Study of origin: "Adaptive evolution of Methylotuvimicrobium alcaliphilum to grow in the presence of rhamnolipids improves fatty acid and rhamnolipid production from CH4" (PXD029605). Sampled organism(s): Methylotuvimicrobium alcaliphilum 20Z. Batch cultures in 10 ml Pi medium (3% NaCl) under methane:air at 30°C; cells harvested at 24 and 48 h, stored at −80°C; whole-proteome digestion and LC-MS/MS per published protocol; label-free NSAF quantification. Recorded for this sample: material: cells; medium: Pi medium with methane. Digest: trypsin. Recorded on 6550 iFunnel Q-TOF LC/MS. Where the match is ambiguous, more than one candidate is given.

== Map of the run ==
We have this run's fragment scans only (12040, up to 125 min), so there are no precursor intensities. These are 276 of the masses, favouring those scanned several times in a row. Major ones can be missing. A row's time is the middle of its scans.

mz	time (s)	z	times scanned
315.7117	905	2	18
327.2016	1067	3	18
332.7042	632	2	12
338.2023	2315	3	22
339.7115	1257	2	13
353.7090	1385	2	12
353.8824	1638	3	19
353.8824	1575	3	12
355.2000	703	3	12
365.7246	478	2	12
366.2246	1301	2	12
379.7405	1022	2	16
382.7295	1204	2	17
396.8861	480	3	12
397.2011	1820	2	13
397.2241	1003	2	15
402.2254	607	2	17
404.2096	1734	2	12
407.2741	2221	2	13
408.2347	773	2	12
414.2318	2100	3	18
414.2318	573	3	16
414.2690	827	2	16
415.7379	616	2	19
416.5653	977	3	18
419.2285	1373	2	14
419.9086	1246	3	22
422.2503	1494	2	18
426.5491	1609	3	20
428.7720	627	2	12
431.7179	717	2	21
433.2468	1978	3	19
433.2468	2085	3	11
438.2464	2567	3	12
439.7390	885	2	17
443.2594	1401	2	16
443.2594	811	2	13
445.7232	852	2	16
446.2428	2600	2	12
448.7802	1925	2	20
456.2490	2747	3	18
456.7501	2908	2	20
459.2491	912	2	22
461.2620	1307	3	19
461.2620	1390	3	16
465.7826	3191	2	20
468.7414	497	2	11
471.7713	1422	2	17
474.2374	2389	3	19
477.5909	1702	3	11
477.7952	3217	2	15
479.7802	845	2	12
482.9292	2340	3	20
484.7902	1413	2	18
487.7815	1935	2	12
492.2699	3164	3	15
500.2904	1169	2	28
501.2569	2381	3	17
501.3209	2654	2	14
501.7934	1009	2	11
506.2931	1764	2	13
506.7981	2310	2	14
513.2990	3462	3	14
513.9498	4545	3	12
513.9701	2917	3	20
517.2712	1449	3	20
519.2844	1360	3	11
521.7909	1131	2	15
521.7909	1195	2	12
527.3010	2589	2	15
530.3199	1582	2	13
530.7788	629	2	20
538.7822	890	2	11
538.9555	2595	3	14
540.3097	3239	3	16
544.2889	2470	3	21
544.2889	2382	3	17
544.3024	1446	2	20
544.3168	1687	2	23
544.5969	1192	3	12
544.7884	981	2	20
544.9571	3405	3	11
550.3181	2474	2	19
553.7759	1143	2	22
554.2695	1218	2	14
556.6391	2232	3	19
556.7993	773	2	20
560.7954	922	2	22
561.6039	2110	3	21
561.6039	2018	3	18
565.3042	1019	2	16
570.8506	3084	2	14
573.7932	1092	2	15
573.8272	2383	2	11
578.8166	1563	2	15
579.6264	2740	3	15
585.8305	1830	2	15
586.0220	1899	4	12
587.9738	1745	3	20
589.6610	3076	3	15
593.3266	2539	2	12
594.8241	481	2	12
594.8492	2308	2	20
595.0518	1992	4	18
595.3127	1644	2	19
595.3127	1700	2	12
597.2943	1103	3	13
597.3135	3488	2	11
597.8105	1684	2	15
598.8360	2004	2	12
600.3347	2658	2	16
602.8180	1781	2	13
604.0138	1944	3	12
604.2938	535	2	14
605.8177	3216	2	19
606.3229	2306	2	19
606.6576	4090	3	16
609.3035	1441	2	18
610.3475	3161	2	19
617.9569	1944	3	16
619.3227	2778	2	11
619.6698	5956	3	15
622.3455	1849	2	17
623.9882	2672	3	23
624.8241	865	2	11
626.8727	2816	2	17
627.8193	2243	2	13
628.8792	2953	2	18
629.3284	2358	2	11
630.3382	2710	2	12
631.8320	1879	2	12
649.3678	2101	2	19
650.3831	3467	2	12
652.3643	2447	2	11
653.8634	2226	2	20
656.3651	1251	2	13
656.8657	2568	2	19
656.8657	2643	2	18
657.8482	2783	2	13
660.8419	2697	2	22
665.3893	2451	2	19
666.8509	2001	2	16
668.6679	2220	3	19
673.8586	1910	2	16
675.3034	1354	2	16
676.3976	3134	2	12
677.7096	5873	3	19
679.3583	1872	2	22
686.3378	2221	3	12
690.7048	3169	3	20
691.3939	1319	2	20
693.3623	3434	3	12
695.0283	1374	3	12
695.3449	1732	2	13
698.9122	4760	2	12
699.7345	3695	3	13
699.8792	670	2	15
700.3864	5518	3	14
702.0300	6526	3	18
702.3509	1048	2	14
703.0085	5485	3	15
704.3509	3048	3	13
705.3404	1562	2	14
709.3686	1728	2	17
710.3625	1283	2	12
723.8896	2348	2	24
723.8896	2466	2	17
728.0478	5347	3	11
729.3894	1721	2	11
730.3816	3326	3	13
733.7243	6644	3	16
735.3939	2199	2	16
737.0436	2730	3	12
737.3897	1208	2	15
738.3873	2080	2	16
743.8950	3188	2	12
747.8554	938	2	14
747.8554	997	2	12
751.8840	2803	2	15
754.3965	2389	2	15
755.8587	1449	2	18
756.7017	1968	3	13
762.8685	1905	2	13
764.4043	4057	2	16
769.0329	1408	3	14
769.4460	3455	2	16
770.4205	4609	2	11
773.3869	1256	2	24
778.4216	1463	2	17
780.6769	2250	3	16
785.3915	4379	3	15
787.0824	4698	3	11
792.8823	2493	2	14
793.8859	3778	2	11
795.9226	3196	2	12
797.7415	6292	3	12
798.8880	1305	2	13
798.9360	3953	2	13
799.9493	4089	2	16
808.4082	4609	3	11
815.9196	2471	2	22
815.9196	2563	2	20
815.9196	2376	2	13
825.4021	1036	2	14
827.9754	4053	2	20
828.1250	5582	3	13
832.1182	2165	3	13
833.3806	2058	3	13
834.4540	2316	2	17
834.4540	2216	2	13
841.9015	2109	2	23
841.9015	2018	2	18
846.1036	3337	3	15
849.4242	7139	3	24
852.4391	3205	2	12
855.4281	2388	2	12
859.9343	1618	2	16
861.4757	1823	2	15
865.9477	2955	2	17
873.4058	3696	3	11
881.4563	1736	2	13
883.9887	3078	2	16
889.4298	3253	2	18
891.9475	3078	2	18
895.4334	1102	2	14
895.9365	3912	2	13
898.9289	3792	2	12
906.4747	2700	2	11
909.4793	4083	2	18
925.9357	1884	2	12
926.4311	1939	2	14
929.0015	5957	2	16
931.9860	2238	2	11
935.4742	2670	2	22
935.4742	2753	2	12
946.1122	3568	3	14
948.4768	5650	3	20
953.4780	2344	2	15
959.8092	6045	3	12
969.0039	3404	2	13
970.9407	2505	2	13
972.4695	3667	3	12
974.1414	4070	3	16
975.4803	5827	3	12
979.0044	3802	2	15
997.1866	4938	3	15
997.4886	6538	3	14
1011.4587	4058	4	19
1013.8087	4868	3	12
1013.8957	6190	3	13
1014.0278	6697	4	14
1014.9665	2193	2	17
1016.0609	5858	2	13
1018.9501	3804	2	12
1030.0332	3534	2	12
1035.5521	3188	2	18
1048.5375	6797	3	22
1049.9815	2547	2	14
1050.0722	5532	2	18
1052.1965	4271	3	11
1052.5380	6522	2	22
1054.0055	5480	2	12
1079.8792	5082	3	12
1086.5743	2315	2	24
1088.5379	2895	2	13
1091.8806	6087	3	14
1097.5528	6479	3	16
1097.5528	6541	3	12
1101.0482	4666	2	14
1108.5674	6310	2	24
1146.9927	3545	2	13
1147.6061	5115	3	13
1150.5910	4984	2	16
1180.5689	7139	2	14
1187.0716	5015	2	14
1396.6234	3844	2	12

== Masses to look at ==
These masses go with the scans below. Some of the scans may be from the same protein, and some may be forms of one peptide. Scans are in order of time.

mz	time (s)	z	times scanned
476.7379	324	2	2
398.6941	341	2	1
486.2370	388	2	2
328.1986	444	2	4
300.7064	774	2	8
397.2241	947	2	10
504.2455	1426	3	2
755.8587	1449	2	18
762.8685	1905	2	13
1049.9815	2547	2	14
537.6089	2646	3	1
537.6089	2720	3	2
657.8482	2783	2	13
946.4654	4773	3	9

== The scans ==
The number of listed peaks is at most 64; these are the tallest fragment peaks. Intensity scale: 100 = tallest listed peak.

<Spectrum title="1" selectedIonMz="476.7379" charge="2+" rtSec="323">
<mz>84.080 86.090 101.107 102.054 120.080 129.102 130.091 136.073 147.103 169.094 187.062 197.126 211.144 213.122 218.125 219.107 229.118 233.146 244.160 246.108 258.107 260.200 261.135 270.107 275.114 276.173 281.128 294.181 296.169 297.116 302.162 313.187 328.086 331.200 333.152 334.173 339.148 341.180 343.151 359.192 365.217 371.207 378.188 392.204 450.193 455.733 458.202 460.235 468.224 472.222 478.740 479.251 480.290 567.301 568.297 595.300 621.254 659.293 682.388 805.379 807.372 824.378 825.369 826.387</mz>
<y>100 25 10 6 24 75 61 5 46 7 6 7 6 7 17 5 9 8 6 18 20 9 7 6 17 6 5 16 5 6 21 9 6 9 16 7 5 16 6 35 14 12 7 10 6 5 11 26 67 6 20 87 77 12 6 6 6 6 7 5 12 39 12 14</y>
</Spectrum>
Assigned peaks:
- y2 +FK, 294.181
- y3 +A, 365.217
- y5 +TE, 595.300
- y8 +GGD, 824.378
- b7, 659.293
- y1-H2O, 129.102
- b2-NH3, 169.094
- a1, 101.107
- precursor-NH3^2+, 468.224
- imm K-NH3, 84.080
- imm E, 102.054
- imm F, 120.080
Best candidate: KGGDTEAFK
Confidence: 0.99

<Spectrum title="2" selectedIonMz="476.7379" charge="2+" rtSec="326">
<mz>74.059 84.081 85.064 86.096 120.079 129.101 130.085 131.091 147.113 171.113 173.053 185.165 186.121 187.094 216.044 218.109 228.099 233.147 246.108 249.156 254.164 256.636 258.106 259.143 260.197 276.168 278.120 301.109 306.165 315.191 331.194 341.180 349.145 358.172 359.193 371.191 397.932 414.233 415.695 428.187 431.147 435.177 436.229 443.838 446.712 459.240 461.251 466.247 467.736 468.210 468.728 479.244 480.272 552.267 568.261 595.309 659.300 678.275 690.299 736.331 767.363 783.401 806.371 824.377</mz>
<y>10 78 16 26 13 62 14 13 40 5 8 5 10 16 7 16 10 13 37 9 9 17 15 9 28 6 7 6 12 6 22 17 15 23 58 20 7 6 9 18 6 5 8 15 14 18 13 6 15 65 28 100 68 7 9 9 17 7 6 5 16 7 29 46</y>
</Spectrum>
The same precursor as scan 1 and at about the same time. The peaks in common include scan 1's b7, y5 and y8.
Assigned peaks:
- y1 +K, 147.113
- y5, 595.309
- y7 +GD, 767.363
- y8 +G, 824.377
- b2 +KG, 186.121
- b4 +GD, 358.172
- b7 +TEA, 659.300
- b8 +F, 806.371
- y1-H2O, 129.101
- y1-NH3, 130.085
- y2-H2O, 276.168
- precursor-H2O^2+, 467.736
- imm T, 74.059
- imm K-NH3, 84.081
- imm F, 120.079
Best candidate: KGGDTEAFK
Confidence: 0.99

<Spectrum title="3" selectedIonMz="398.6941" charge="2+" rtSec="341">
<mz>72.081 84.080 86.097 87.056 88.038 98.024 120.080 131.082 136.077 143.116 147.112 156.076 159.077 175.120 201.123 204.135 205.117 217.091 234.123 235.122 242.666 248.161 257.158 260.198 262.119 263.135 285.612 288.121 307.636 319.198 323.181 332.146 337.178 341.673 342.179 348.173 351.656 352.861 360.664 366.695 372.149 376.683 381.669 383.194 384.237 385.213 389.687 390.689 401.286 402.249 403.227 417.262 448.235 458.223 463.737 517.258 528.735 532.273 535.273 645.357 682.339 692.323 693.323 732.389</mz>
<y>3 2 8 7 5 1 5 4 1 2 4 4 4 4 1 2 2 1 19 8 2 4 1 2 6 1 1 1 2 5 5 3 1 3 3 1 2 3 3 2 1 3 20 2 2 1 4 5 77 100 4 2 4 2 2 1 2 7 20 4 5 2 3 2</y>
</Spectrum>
Assigned peaks:
- y1 +K, 147.112
- y2 +T, 248.161
- y3 +A, 319.198
- y4 +E, 448.235
- y5 +S, 535.273
- y6 +F, 682.339
- y6^2+, 341.673
- b2 +NF, 262.119
- y5-H2O, 517.258
- a1, 87.056
- a2, 234.123
- precursor-H2O^2+, 389.687
- int SEA, 288.121
- imm K-NH3, 84.080
- imm F, 120.080
Best candidate: NFSEATK
Confidence: 0.99

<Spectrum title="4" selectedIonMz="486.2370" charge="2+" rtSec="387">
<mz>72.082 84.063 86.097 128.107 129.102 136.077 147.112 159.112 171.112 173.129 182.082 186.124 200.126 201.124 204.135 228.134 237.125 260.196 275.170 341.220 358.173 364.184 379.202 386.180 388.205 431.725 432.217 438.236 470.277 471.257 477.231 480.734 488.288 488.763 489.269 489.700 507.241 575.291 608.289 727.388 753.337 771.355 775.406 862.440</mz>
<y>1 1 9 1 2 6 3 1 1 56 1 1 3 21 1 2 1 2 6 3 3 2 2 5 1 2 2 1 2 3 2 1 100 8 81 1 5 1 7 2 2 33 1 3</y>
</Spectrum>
Assigned peaks:
- y1 +K, 147.112
- y5, 507.241
- y6 +T, 608.289
- y7 +Y, 771.355
- y7^2+, 386.180
- b2 +SI, 201.124
- b3 +Y, 364.184
- y1-H2O, 129.102
- y4-H2O, 432.217
- y7-H2O, 753.337
- a2, 173.129
- precursor-H2O^2+, 477.231
- imm L/I, 86.097
- imm Y, 136.077
Best candidate: SIYTGDTSK
Confidence: 0.99

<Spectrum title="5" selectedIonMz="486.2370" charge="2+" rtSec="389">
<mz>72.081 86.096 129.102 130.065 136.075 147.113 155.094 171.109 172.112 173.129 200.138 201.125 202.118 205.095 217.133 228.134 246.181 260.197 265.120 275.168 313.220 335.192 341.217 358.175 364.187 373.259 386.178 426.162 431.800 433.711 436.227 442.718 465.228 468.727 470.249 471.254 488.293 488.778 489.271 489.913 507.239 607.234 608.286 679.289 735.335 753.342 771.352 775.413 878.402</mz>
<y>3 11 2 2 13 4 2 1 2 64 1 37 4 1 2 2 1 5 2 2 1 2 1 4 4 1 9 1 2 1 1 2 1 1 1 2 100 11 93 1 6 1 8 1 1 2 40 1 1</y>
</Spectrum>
The same precursor as scan 4 and at about the same time. The peaks in common include that scan's b2, b3, y1, y5, y6, y7 and y7^2+.
Assigned peaks:
- y1 +K, 147.113
- y3 +TS, 335.192
- y5 +GD, 507.239
- y6 +T, 608.286
- y7 +Y, 771.352
- y7^2+, 386.178
- y8^2+ +I, 442.718
- b2 +SI, 201.125
- b3 +Y, 364.187
- b4 +T, 465.228
- y1-H2O, 129.102
- y7-H2O, 753.342
- y8-H2O^2+, 433.711
- a2, 173.129
- int YT, 265.120
- imm L/I, 86.096
- imm Y, 136.075
Best candidate: SIYTGDTSK
Confidence: 0.99

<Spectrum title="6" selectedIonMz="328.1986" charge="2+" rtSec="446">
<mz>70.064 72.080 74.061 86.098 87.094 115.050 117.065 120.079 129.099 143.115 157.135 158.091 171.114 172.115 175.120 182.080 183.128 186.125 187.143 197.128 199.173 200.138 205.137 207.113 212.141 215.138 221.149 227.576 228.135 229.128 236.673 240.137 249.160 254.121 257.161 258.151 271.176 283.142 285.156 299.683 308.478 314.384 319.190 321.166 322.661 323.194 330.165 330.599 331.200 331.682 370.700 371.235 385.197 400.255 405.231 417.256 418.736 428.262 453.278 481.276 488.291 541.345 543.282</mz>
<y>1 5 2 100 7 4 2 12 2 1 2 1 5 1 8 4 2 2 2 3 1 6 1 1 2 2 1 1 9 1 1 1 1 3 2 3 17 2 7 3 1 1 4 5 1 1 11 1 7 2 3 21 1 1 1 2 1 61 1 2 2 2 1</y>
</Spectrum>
Assigned peaks:
- y1 +R, 175.120
- y3 +PV, 371.235
- y4 +G, 428.262
- y5 +I, 541.345
- y5^2+, 271.176
- y6^2+ +G, 299.683
- b2 +GG, 115.050
- b3 +I, 228.135
- b4 +G, 285.156
- b6 +PV, 481.276
- y1-NH3, 158.091
- y2-NH3, 257.161
- a3, 200.138
- a6, 453.278
- precursor-H2O^2+, 319.190
- int GI, 171.114
- int PV, 197.128
- imm P, 70.064
- imm V, 72.080
- imm L/I, 86.098
Best candidate: GGIGPVR
Confidence: 0.90

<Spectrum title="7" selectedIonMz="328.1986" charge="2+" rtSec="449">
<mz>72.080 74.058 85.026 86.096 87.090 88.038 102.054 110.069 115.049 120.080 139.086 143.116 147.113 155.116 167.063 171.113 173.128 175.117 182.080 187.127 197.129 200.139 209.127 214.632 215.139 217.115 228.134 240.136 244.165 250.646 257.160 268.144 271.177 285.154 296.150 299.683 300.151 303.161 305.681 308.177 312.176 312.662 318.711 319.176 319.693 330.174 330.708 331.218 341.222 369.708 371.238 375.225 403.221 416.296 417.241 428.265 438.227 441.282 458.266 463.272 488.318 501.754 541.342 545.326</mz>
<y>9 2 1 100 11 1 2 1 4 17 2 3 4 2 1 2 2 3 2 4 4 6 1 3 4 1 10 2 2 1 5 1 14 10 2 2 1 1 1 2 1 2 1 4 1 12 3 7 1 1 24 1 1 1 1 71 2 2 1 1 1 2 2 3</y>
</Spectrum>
Same precursor as scan 6 and at about the same time. The peaks in common include that scan's b3, b4, y1, y3, y4, y5, y5^2+ and y6^2+.
Assigned peaks:
- y1 +R, 175.117
- y3 +PV, 371.238
- y4 +G, 428.265
- y4^2+, 214.632
- y5 +I, 541.342
- y5^2+, 271.177
- y6^2+ +G, 299.683
- b2 +GG, 115.049
- b3 +I, 228.134
- b4 +G, 285.154
- y2-NH3, 257.160
- b6-H2O, 463.272
- a3, 200.139
- int GI-CO, 143.116
- int GI, 171.113
- int PV, 197.129
- imm V, 72.080
- imm L/I, 86.096
Best candidate: GGIGPVR
Confidence: 0.90

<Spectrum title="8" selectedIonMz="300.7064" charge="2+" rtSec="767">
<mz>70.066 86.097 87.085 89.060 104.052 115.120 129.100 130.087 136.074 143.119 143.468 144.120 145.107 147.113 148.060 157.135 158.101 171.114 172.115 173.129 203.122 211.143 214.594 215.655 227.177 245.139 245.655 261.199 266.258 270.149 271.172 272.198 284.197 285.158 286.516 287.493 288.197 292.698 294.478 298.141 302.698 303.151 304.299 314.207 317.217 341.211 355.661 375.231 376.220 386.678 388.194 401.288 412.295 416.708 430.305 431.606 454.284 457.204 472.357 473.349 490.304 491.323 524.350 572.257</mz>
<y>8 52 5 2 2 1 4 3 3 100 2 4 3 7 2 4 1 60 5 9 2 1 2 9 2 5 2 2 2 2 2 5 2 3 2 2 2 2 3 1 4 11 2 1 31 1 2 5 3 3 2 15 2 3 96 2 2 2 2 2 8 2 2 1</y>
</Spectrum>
Assigned peaks: no ion series assigned
Best candidate: unidentified

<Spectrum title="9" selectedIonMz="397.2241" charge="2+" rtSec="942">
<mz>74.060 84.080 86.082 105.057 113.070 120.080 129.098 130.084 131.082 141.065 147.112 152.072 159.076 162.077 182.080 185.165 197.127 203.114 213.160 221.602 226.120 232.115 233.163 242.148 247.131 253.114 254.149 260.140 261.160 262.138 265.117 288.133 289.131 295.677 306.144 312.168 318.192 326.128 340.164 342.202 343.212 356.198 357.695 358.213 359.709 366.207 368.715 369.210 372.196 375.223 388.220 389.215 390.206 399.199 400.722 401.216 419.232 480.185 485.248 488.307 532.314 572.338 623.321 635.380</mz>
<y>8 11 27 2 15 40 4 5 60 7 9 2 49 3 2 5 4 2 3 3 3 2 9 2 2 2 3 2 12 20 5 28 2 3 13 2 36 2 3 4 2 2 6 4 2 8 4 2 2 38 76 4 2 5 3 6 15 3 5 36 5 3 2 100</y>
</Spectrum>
Assigned peaks:
- y1 +K, 147.112
- y2 +D, 262.138
- y3 +I, 375.223
- y4 +L, 488.307
- y5 +F, 635.380
- y5^2+, 318.192
- y6^2+ +T, 368.715
- b2 +GT, 159.076
- b3 +F, 306.144
- b4 +L, 419.232
- b5 +I, 532.314
- y1-NH3, 130.084
- y6-H2O^2+, 359.709
- b2-H2O, 141.065
- b3-H2O, 288.133
- b4-H2O, 401.216
- a2, 131.082
- precursor-H2O^2+, 388.220
- int FL-CO, 233.163
- int FL, 261.160
- int LID, 342.202
- imm T, 74.060
- imm K-NH3, 84.080
- imm F, 120.080
Best candidate: GTFLIDK
Confidence: 0.99

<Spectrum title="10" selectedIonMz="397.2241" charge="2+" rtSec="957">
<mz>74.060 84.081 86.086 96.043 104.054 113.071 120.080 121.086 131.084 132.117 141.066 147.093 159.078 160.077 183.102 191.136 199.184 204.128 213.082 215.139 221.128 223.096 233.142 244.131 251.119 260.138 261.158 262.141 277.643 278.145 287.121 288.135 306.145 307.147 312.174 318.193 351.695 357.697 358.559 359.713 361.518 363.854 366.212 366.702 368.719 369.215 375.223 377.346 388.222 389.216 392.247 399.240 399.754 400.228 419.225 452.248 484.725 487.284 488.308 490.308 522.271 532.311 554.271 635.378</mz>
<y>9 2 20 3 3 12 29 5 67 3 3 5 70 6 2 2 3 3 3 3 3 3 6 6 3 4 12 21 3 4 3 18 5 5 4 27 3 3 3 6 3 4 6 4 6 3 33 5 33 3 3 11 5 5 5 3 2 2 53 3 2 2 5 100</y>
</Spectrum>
The same precursor as scan 9 and at about the same time. Recurring here: scan 9's b4, b5, y2, y3, y4, y5, y5^2+ and y6^2+.
Assigned peaks:
- y2 +DK, 262.141
- y3 +I, 375.223
- y4 +L, 488.308
- y5 +F, 635.378
- y5^2+, 318.193
- y6^2+ +T, 368.719
- b2 +GT, 159.078
- b3 +F, 306.145
- b4 +L, 419.225
- b5 +I, 532.311
- y2-H2O, 244.131
- y6-H2O^2+, 359.713
- b2-H2O, 141.066
- b3-H2O, 288.135
- a2, 131.084
- a3, 278.145
- precursor-H2O^2+, 388.222
- int FL, 261.158
- imm T, 74.060
- imm K-NH3, 84.081
- imm F, 120.080
Best candidate: GTFLIDK
Confidence: 0.98

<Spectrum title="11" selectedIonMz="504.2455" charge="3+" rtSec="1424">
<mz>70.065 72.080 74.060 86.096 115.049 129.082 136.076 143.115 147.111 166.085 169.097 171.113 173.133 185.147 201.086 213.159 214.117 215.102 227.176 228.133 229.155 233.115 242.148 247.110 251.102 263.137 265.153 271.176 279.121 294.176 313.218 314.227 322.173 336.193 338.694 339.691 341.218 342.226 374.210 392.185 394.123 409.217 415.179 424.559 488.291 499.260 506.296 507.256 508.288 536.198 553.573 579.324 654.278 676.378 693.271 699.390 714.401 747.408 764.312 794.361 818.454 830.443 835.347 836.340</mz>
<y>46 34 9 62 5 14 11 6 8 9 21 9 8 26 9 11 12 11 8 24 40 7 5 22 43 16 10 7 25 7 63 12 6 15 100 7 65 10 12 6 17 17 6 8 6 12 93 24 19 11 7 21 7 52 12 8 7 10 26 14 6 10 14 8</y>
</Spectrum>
Assigned peaks:
- y3 +AYR, 409.217
- y4 +V, 508.288
- y5 +A, 579.324
- y6 +P, 676.378
- y6^2+, 338.694
- y7 +A, 747.408
- y7^2+, 374.210
- y8 +A, 818.454
- b3 +DYD, 394.123
- b6 +VEA, 693.271
- b7 +A, 764.312
- b8 +A, 835.347
- a2, 251.102
- int AAA, 214.117
- int AVA, 242.148
- int DVEA, 415.179
- imm P, 70.065
- imm V, 72.080
- imm Y, 136.076
Best candidate: DYDVEAAAPAVAYR
Confidence: 0.90

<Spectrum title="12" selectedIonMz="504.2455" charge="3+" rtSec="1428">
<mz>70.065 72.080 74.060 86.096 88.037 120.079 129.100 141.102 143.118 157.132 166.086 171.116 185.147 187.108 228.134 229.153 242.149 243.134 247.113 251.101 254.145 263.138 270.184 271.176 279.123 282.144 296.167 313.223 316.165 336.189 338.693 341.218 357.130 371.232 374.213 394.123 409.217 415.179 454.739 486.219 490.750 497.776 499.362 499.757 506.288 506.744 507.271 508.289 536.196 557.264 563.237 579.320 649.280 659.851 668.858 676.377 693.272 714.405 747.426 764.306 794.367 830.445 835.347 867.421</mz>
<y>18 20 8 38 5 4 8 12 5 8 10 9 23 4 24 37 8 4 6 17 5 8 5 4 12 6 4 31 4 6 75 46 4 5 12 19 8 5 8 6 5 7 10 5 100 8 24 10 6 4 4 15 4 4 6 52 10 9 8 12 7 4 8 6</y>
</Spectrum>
Same precursor as scan 11 and at about the same time. Shared peaks include that scan's b8, y3, y4, y5, y6, y6^2+, y7 and y7^2+.
Assigned peaks:
- y3 +AYR, 409.217
- y4 +V, 508.289
- y5 +A, 579.320
- y6 +P, 676.377
- y6^2+, 338.693
- y7 +A, 747.426
- y7^2+, 374.213
- b3 +DYD, 394.123
- b6 +VEA, 693.272
- b7 +A, 764.306
- b8 +A, 835.347
- a2, 251.101
- int AVA, 242.149
- int DVEA, 415.179
- imm P, 70.065
- imm V, 72.080
Best candidate: DYDVEAAAPAVAYR
Confidence: 0.90

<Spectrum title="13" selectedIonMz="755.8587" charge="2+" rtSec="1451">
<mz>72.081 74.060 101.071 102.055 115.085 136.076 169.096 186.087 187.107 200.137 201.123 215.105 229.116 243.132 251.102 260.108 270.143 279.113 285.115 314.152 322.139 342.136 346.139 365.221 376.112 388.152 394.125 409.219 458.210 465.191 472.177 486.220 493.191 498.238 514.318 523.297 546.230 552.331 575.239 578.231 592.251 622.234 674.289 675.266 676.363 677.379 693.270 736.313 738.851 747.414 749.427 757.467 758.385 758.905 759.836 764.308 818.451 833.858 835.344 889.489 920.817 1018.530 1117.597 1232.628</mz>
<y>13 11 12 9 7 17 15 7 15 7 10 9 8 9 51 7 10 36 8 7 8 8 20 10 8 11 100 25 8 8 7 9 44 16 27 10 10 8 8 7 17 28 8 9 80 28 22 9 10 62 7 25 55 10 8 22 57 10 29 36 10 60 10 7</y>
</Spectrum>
Same neutral mass as scan 11, at another charge and at about the same time. Shared peaks include scan 11's b3, b6, b7, b8, y3, y7 and y8.
Assigned peaks:
- y3 +AYR, 409.219
- y7, 747.414
- y8 +A, 818.451
- y9 +A, 889.489
- y10 +E, 1018.530
- y11 +V, 1117.597
- y12 +D, 1232.628
- b3 +DYD, 394.125
- b4 +V, 493.191
- b5 +E, 622.234
- b6 +A, 693.270
- b7 +A, 764.308
- b8 +A, 835.344
- b3-H2O, 376.112
- b6-H2O, 675.266
- a2, 251.102
- a7, 736.313
- int AP, 169.096
- int VE-CO, 201.123
- int VE, 229.116
- imm V, 72.081
- imm E, 102.055
- imm Y, 136.076
Best candidate: DYDVEAAAPAVAYR
Confidence: 0.99

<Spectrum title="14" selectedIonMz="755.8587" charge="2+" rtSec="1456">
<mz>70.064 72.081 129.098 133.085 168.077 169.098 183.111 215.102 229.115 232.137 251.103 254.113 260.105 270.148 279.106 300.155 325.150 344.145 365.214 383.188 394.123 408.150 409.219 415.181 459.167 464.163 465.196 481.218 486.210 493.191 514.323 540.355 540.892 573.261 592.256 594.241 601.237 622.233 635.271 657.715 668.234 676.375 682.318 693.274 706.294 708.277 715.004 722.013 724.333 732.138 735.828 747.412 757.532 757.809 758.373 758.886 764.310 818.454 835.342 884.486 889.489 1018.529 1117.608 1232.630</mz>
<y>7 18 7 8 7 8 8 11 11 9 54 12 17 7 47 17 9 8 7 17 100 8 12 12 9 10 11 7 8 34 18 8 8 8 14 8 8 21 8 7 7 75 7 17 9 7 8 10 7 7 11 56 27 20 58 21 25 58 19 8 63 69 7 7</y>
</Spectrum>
The same precursor as scan 13 and at about the same time. The peaks in common include scan 13's b8, y3, y7, y8, y9, y10, y11 and y12.
Assigned peaks:
- y3 +AYR, 409.219
- y6 +PAV, 676.375
- y7 +A, 747.412
- y8 +A, 818.454
- y9 +A, 889.489
- y10 +E, 1018.529
- y11 +V, 1117.608
- y12 +D, 1232.630
- b3 +DYD, 394.123
- b4 +V, 493.191
- b5 +E, 622.233
- b6 +A, 693.274
- b7 +A, 764.310
- b8 +A, 835.342
- a2, 251.103
- a4, 465.196
- a5, 594.241
- int AP, 169.098
- int DV, 215.102
- int VEA, 300.155
- int DVE, 344.145
- int DVEA, 415.181
- imm P, 70.064
- imm V, 72.081
Best candidate: DYDVEAAAPAVAYR
Confidence: 0.99

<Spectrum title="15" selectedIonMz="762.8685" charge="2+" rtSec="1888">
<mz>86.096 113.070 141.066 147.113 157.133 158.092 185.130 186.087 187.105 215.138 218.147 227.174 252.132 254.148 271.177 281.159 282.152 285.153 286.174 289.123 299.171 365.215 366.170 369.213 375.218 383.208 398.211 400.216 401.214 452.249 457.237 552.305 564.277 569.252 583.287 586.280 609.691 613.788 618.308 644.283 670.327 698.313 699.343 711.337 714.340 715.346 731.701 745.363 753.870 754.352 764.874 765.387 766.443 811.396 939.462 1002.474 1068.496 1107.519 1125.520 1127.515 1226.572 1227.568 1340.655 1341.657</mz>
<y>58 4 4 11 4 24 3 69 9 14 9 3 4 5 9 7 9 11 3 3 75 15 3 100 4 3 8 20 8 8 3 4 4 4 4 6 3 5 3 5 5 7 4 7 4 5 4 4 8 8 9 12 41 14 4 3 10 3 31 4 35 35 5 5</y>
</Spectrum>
Assigned peaks:
- y1 +K, 147.113
- y2 +A, 218.147
- y3 +F, 365.215
- y4 +S, 452.249
- y5 +M, 583.287
- y6 +D, 698.313
- y7 +L, 811.396
- y8 +Q, 939.462
- y9 +E, 1068.496
- y10 +G, 1125.520
- y11 +T, 1226.572
- y11^2+, 613.788
- y12^2+ +I, 670.327
- b2 +NA, 186.087
- b3 +I, 299.171
- b4 +T, 400.216
- b5 +G, 457.237
- b6 +E, 586.280
- b7 +Q, 714.340
- y10-H2O, 1107.519
- b3-H2O, 281.159
- b6-NH3, 569.252
- a2, 158.092
- a3, 271.177
- precursor-H2O^2+, 753.870
- precursor-NH3^2+, 754.352
- int IT, 215.138
- int AIT, 286.174
- imm L/I, 86.096
- y11 isotope, 1227.568
Best candidate: NAITGEQLDMSFAK
Confidence: 0.99

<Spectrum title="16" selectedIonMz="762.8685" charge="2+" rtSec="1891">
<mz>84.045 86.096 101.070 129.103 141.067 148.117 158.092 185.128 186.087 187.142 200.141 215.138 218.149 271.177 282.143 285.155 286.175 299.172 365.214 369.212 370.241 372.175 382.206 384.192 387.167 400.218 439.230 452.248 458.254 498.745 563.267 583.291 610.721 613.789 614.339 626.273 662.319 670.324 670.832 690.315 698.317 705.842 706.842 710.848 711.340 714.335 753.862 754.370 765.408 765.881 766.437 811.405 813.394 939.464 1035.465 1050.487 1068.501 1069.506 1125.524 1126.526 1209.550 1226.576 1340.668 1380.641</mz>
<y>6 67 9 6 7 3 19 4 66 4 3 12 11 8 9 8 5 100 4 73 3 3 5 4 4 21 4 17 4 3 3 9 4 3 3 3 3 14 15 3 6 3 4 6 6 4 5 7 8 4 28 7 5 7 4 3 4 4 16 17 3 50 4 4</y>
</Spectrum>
The same precursor as scan 15 and at about the same time. The peaks in common include scan 15's y6, y7, y8, y9, y10, y11, y11^2+ and y12^2+.
Assigned peaks:
- y2 +AK, 218.149
- y3 +F, 365.214
- y4 +S, 452.248
- y5 +M, 583.291
- y6 +D, 698.317
- y7 +L, 811.405
- y8 +Q, 939.464
- y9 +E, 1068.501
- y10 +G, 1125.524
- y10^2+, 563.267
- y11 +T, 1226.576
- y11^2+, 613.789
- y12^2+ +I, 670.324
- y13^2+ +A, 705.842
- b2 +NA, 186.087
- b3 +I, 299.172
- b4 +T, 400.218
- b7 +GEQ, 714.335
- y1-H2O, 129.103
- y2-H2O, 200.141
- y9-H2O, 1050.487
- y11-NH3, 1209.550
- b3-NH3, 282.143
- b4-H2O, 382.206
- b5-H2O, 439.230
- a2, 158.092
- a3, 271.177
- precursor-H2O^2+, 753.862
- precursor-NH3^2+, 754.370
- int AI, 185.128
- int IT-CO, 187.142
- int IT, 215.138
- int AIT, 286.175
- imm E-H2O, 84.045
- imm L/I, 86.096
- imm Q, 101.070
- y12^2+ isotope, 670.832
- y9 isotope, 1069.506
- y10 isotope, 1126.526
Best candidate: NAITGEQLDMSFAK
Confidence: 0.99

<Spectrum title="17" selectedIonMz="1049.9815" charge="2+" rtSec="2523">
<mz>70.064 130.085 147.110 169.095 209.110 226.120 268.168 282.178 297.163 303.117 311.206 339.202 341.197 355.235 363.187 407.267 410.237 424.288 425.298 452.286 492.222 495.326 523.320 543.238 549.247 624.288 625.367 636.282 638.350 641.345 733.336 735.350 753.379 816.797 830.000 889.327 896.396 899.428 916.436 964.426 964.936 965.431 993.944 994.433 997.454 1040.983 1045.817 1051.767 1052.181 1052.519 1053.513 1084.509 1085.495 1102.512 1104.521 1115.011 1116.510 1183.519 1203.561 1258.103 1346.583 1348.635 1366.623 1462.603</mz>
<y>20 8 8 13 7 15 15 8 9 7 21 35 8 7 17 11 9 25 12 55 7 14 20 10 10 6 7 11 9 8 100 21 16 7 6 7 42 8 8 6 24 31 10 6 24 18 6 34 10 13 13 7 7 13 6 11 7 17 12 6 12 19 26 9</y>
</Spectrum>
Assigned peaks:
- y1 +K, 147.110
- y3 +TD, 363.187
- y4 +E, 492.222
- y5 +G, 549.247
- y6 +S, 636.282
- y7 +P, 733.336
- y8 +Y, 896.396
- y9 +T, 997.454
- y10 +W, 1183.519
- y11 +Y, 1346.583
- y17^2+, 964.936
- b3 +LGP, 268.168
- b4 +A, 339.202
- b5 +L, 452.286
- b6 +A, 523.320
- b7 +D, 638.350
- b8 +D, 753.379
- b9 +Y, 916.436
- b10 +W, 1102.512
- b11 +T, 1203.561
- b12 +Y, 1366.623
- y1-NH3, 130.085
- b10-H2O, 1084.509
- b12-H2O, 1348.635
- a4, 311.206
- a5, 424.288
- a6, 495.326
- precursor-H2O^2+, 1040.983
- int PA, 169.095
- int PAL, 282.178
- imm P, 70.064
- y17^2+ isotope, 965.431
Best candidate: LGPALADDYWTYPSGETDK
Confidence: 0.99

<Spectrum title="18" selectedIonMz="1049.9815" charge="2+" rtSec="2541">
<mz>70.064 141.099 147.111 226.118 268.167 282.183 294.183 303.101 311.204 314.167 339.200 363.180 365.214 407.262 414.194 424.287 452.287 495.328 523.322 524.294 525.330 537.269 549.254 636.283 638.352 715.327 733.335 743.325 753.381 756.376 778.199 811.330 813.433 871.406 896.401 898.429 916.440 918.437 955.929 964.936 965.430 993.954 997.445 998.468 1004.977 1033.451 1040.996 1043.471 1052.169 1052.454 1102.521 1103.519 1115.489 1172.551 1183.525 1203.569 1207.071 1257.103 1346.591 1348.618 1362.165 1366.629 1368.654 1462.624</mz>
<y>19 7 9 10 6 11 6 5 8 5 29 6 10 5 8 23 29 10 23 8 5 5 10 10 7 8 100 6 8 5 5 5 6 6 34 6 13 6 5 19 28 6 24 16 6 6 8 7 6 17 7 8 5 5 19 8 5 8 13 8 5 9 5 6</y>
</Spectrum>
Same precursor as scan 17 and at about the same time. The peaks in common include that scan's y5, y6, y7, y8, y9, y10, y11 and y17^2+.
Assigned peaks:
- y1 +K, 147.111
- y5, 549.254
- y6 +S, 636.283
- y7 +P, 733.335
- y8 +Y, 896.401
- y9 +T, 997.445
- y10 +W, 1183.525
- y11 +Y, 1346.591
- y17^2+, 964.936
- b3 +LGP, 268.167
- b4 +A, 339.200
- b5 +L, 452.287
- b6 +A, 523.322
- b7 +D, 638.352
- b8 +D, 753.381
- b9 +Y, 916.440
- b10 +W, 1102.521
- b11 +T, 1203.569
- b12 +Y, 1366.629
- y7-H2O, 715.327
- y17-H2O^2+, 955.929
- b9-H2O, 898.429
- b12-H2O, 1348.618
- a6, 495.328
- int GPA, 226.118
- int PAL, 282.183
- imm P, 70.064
- y17^2+ isotope, 965.430
- b10 isotope, 1103.519
Best candidate: LGPALADDYWTYPSGETDK
Confidence: 0.99

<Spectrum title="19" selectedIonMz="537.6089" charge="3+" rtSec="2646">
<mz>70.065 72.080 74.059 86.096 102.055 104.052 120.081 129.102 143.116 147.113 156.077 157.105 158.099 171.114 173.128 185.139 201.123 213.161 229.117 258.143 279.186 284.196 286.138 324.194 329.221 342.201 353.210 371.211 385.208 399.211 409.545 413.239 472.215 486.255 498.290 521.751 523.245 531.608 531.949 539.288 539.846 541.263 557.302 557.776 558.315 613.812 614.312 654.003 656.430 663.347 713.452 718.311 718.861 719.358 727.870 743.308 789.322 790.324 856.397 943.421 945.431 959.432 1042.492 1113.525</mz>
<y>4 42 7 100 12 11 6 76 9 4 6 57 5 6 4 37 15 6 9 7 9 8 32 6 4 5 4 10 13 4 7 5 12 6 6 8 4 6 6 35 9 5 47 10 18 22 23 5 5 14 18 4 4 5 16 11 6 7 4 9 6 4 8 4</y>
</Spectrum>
Assigned peaks:
- y1 +H, 156.077
- y6, 743.308
- y7 +I, 856.397
- y8 +S, 943.421
- y8^2+, 472.215
- y9 +V, 1042.492
- y9^2+, 521.751
- y10 +A, 1113.525
- y11^2+ +I, 613.812
- y12^2+ +V, 663.347
- y13^2+ +E, 727.870
- b3 +GVE, 286.138
- b4 +V, 385.208
- b5 +I, 498.290
- y4-H2O, 523.245
- y13-H2O^2+, 718.861
- a2, 129.102
- a3, 258.143
- precursor-H2O^3+, 531.608
- int AV-CO, 143.116
- int AV, 171.114
- int SI-CO, 173.128
- int SI, 201.123
- int VI, 213.161
- int VE, 229.117
- int VIA, 284.196
- int EVI-H2O, 324.194
- int EVI, 342.201
- int EVIA, 413.239
- imm V, 72.080
- imm T, 74.059
- imm L/I, 86.096
- imm E, 102.055
- imm F, 120.081
- y11^2+ isotope, 614.312
- y13-H2O^2+ isotope, 719.358
Best candidate: GVEVIAVSIDSHFTH
Confidence: 0.99

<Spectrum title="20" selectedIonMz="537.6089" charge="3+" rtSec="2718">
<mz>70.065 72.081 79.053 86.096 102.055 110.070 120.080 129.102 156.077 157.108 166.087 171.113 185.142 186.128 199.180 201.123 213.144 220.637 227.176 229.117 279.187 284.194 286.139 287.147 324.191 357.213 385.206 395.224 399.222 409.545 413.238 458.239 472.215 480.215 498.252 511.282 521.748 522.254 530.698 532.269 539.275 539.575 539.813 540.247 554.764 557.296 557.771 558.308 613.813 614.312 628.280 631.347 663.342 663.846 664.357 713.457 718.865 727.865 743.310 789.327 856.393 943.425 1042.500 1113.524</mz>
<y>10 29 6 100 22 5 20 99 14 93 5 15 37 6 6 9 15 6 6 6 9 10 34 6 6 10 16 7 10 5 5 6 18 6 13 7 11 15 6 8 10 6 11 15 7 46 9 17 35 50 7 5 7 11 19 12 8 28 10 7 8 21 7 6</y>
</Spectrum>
The same precursor as scan 19. Shared peaks include scan 19's y8, y8^2+, y9, y9^2+, y10, y11^2+, y12^2+ and y13^2+.
Assigned peaks:
- y1 +H, 156.077
- y5, 628.280
- y6 +D, 743.310
- y7 +I, 856.393
- y8 +S, 943.425
- y8^2+, 472.215
- y9 +V, 1042.500
- y9^2+, 521.748
- y10 +A, 1113.524
- y11^2+ +I, 613.813
- y12^2+ +V, 663.342
- y13^2+ +E, 727.865
- b3 +GVE, 286.139
- b4 +V, 385.206
- y13-H2O^2+, 718.865
- a2, 129.102
- a4, 357.213
- int AV, 171.113
- int SI, 201.123
- int VE, 229.117
- int VIA, 284.194
- int EVIA, 413.238
- imm V, 72.081
- imm L/I, 86.096
- imm E, 102.055
- imm H, 110.070
- imm F, 120.080
- y11^2+ isotope, 614.312
- y12^2+ isotope, 663.846
Best candidate: GVEVIAVSIDSHFTH
Confidence: 0.99

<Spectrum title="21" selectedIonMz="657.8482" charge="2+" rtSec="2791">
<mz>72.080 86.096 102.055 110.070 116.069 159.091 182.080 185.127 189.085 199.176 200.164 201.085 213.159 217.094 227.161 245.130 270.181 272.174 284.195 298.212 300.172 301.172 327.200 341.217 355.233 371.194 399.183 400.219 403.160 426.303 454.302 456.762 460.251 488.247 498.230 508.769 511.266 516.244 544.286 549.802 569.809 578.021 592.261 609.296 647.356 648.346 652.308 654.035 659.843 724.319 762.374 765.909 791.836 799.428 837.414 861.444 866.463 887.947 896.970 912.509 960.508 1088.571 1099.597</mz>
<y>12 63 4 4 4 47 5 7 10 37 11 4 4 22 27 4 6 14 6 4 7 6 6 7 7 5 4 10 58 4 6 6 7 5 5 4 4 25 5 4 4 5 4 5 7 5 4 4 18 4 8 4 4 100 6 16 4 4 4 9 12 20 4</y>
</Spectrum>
Assigned peaks: no ion series assigned
Best candidate: not identified

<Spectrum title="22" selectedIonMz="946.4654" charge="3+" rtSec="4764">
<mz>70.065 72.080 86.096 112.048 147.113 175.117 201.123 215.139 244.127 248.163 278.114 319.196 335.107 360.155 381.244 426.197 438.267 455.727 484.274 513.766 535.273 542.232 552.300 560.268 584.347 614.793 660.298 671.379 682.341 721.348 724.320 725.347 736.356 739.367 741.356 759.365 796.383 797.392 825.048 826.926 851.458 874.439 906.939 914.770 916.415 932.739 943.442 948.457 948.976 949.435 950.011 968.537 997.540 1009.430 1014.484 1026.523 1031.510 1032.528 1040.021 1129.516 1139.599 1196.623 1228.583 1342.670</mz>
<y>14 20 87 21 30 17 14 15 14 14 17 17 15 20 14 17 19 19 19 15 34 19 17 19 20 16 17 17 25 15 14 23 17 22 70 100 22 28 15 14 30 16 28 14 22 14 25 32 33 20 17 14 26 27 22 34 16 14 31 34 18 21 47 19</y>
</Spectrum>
Compared with scan 3, this peptide measures about 2041.00 Da heavier. Recurring here: that scan's y1, y2, y3, y5 and y6.
Assigned peaks:
- y1 +K, 147.113
- y2 +T, 248.163
- y3 +A, 319.196
- y5 +SE, 535.273
- y6 +F, 682.341
- y7 +N, 796.383
- y8 +F, 943.442
- y9 +A, 1014.484
- y10 +D, 1129.516
- y11 +V, 1228.583
- y11^2+, 614.793
- y20^2+, 1040.021
- b6, 660.298
- b7 +V, 759.365
- b10 +PAV, 1026.523
- b11 +L, 1139.599
- b12 +G, 1196.623
- y20-NH3^2+, 1031.510
- b5-NH3, 542.232
- b7-H2O, 741.356
- int TV, 201.123
- int PDF, 360.155
- int PAVLG, 438.267
- int PDFTV, 560.268
- imm P, 70.065
- imm V, 72.080
- imm L/I, 86.096
Best candidate: QAPDFTVPAVLGNGEIVDAFNFSEATK
Confidence: 0.98

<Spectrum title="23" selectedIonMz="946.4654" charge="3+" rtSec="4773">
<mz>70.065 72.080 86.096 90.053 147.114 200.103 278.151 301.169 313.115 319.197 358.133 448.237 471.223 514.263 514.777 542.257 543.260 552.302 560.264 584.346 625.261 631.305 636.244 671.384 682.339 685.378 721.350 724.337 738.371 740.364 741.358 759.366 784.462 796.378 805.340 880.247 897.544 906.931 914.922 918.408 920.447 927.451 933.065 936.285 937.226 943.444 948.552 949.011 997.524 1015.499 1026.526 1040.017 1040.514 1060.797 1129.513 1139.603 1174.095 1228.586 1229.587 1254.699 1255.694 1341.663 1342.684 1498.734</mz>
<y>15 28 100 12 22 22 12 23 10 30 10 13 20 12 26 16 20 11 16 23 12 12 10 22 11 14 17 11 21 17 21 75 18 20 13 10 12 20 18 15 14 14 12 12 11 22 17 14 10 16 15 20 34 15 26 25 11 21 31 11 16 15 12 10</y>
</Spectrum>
Same precursor as scan 22 and at about the same time. Shared peaks include that scan's y1, y3, y6, y7, y8, y10, y11 and y20^2+.
Assigned peaks:
- y1 +K, 147.114
- y3 +AT, 319.197
- y4 +E, 448.237
- y6 +FS, 682.339
- y7 +N, 796.378
- y8 +F, 943.444
- y10 +DA, 1129.513
- y11 +V, 1228.586
- y12 +I, 1341.663
- y20^2+, 1040.017
- b2 +QA, 200.103
- b7, 759.366
- b9 +PA, 927.451
- b10 +V, 1026.526
- b11 +L, 1139.603
- b7-H2O, 741.358
- int GNGE, 358.133
- imm P, 70.065
- imm V, 72.080
- imm L/I, 86.096
- y20^2+ isotope, 1040.514
- y11 isotope, 1229.587
Best candidate: QAPDFTVPAVLGNGEIVDAFNFSEATK
Confidence: 0.95

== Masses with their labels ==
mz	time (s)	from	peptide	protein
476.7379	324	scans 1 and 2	KGGDTEAFK	mxaG
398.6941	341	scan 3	NFSEATK	tsaA
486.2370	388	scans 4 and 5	SIYTGDTSK	mxaG
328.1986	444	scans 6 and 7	GGIGPVR	tsaA
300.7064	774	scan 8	unknown	-
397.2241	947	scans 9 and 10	GTFLIDK	tsaA
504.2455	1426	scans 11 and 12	DYDVEAAAPAVAYR	tsaA
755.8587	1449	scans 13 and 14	DYDVEAAAPAVAYR	tsaA
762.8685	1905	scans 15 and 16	NAITGEQLDMSFAK	mxaG
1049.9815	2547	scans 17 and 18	LGPALADDYWTYPSGETDK	mxaG
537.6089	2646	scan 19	GVEVIAVSIDSHFTH	tsaA
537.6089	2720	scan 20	GVEVIAVSIDSHFTH	tsaA
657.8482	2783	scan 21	unknown	-
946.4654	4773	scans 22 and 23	QAPDFTVPAVLGNGEIVDAFNFSEATK	tsaA

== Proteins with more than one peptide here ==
- Scans 1, 2, 4, 5, 15, 16, 17 and 18: 4 peptides of Cytochrome c-L (mxaG, G4SV11). These scans cover residues 29-51, 91-109 and 144-152 of its 157 residues.
- Scans 3, 6, 7, 9, 10, 11, 12, 13, 14, 19, 20, 22 and 23: 6 peptides of Thioredoxin peroxidase (tsaA, G4T0M0). These scans cover residues 8-34, 69-83, 94-100 and 114-134 of its 201 residues.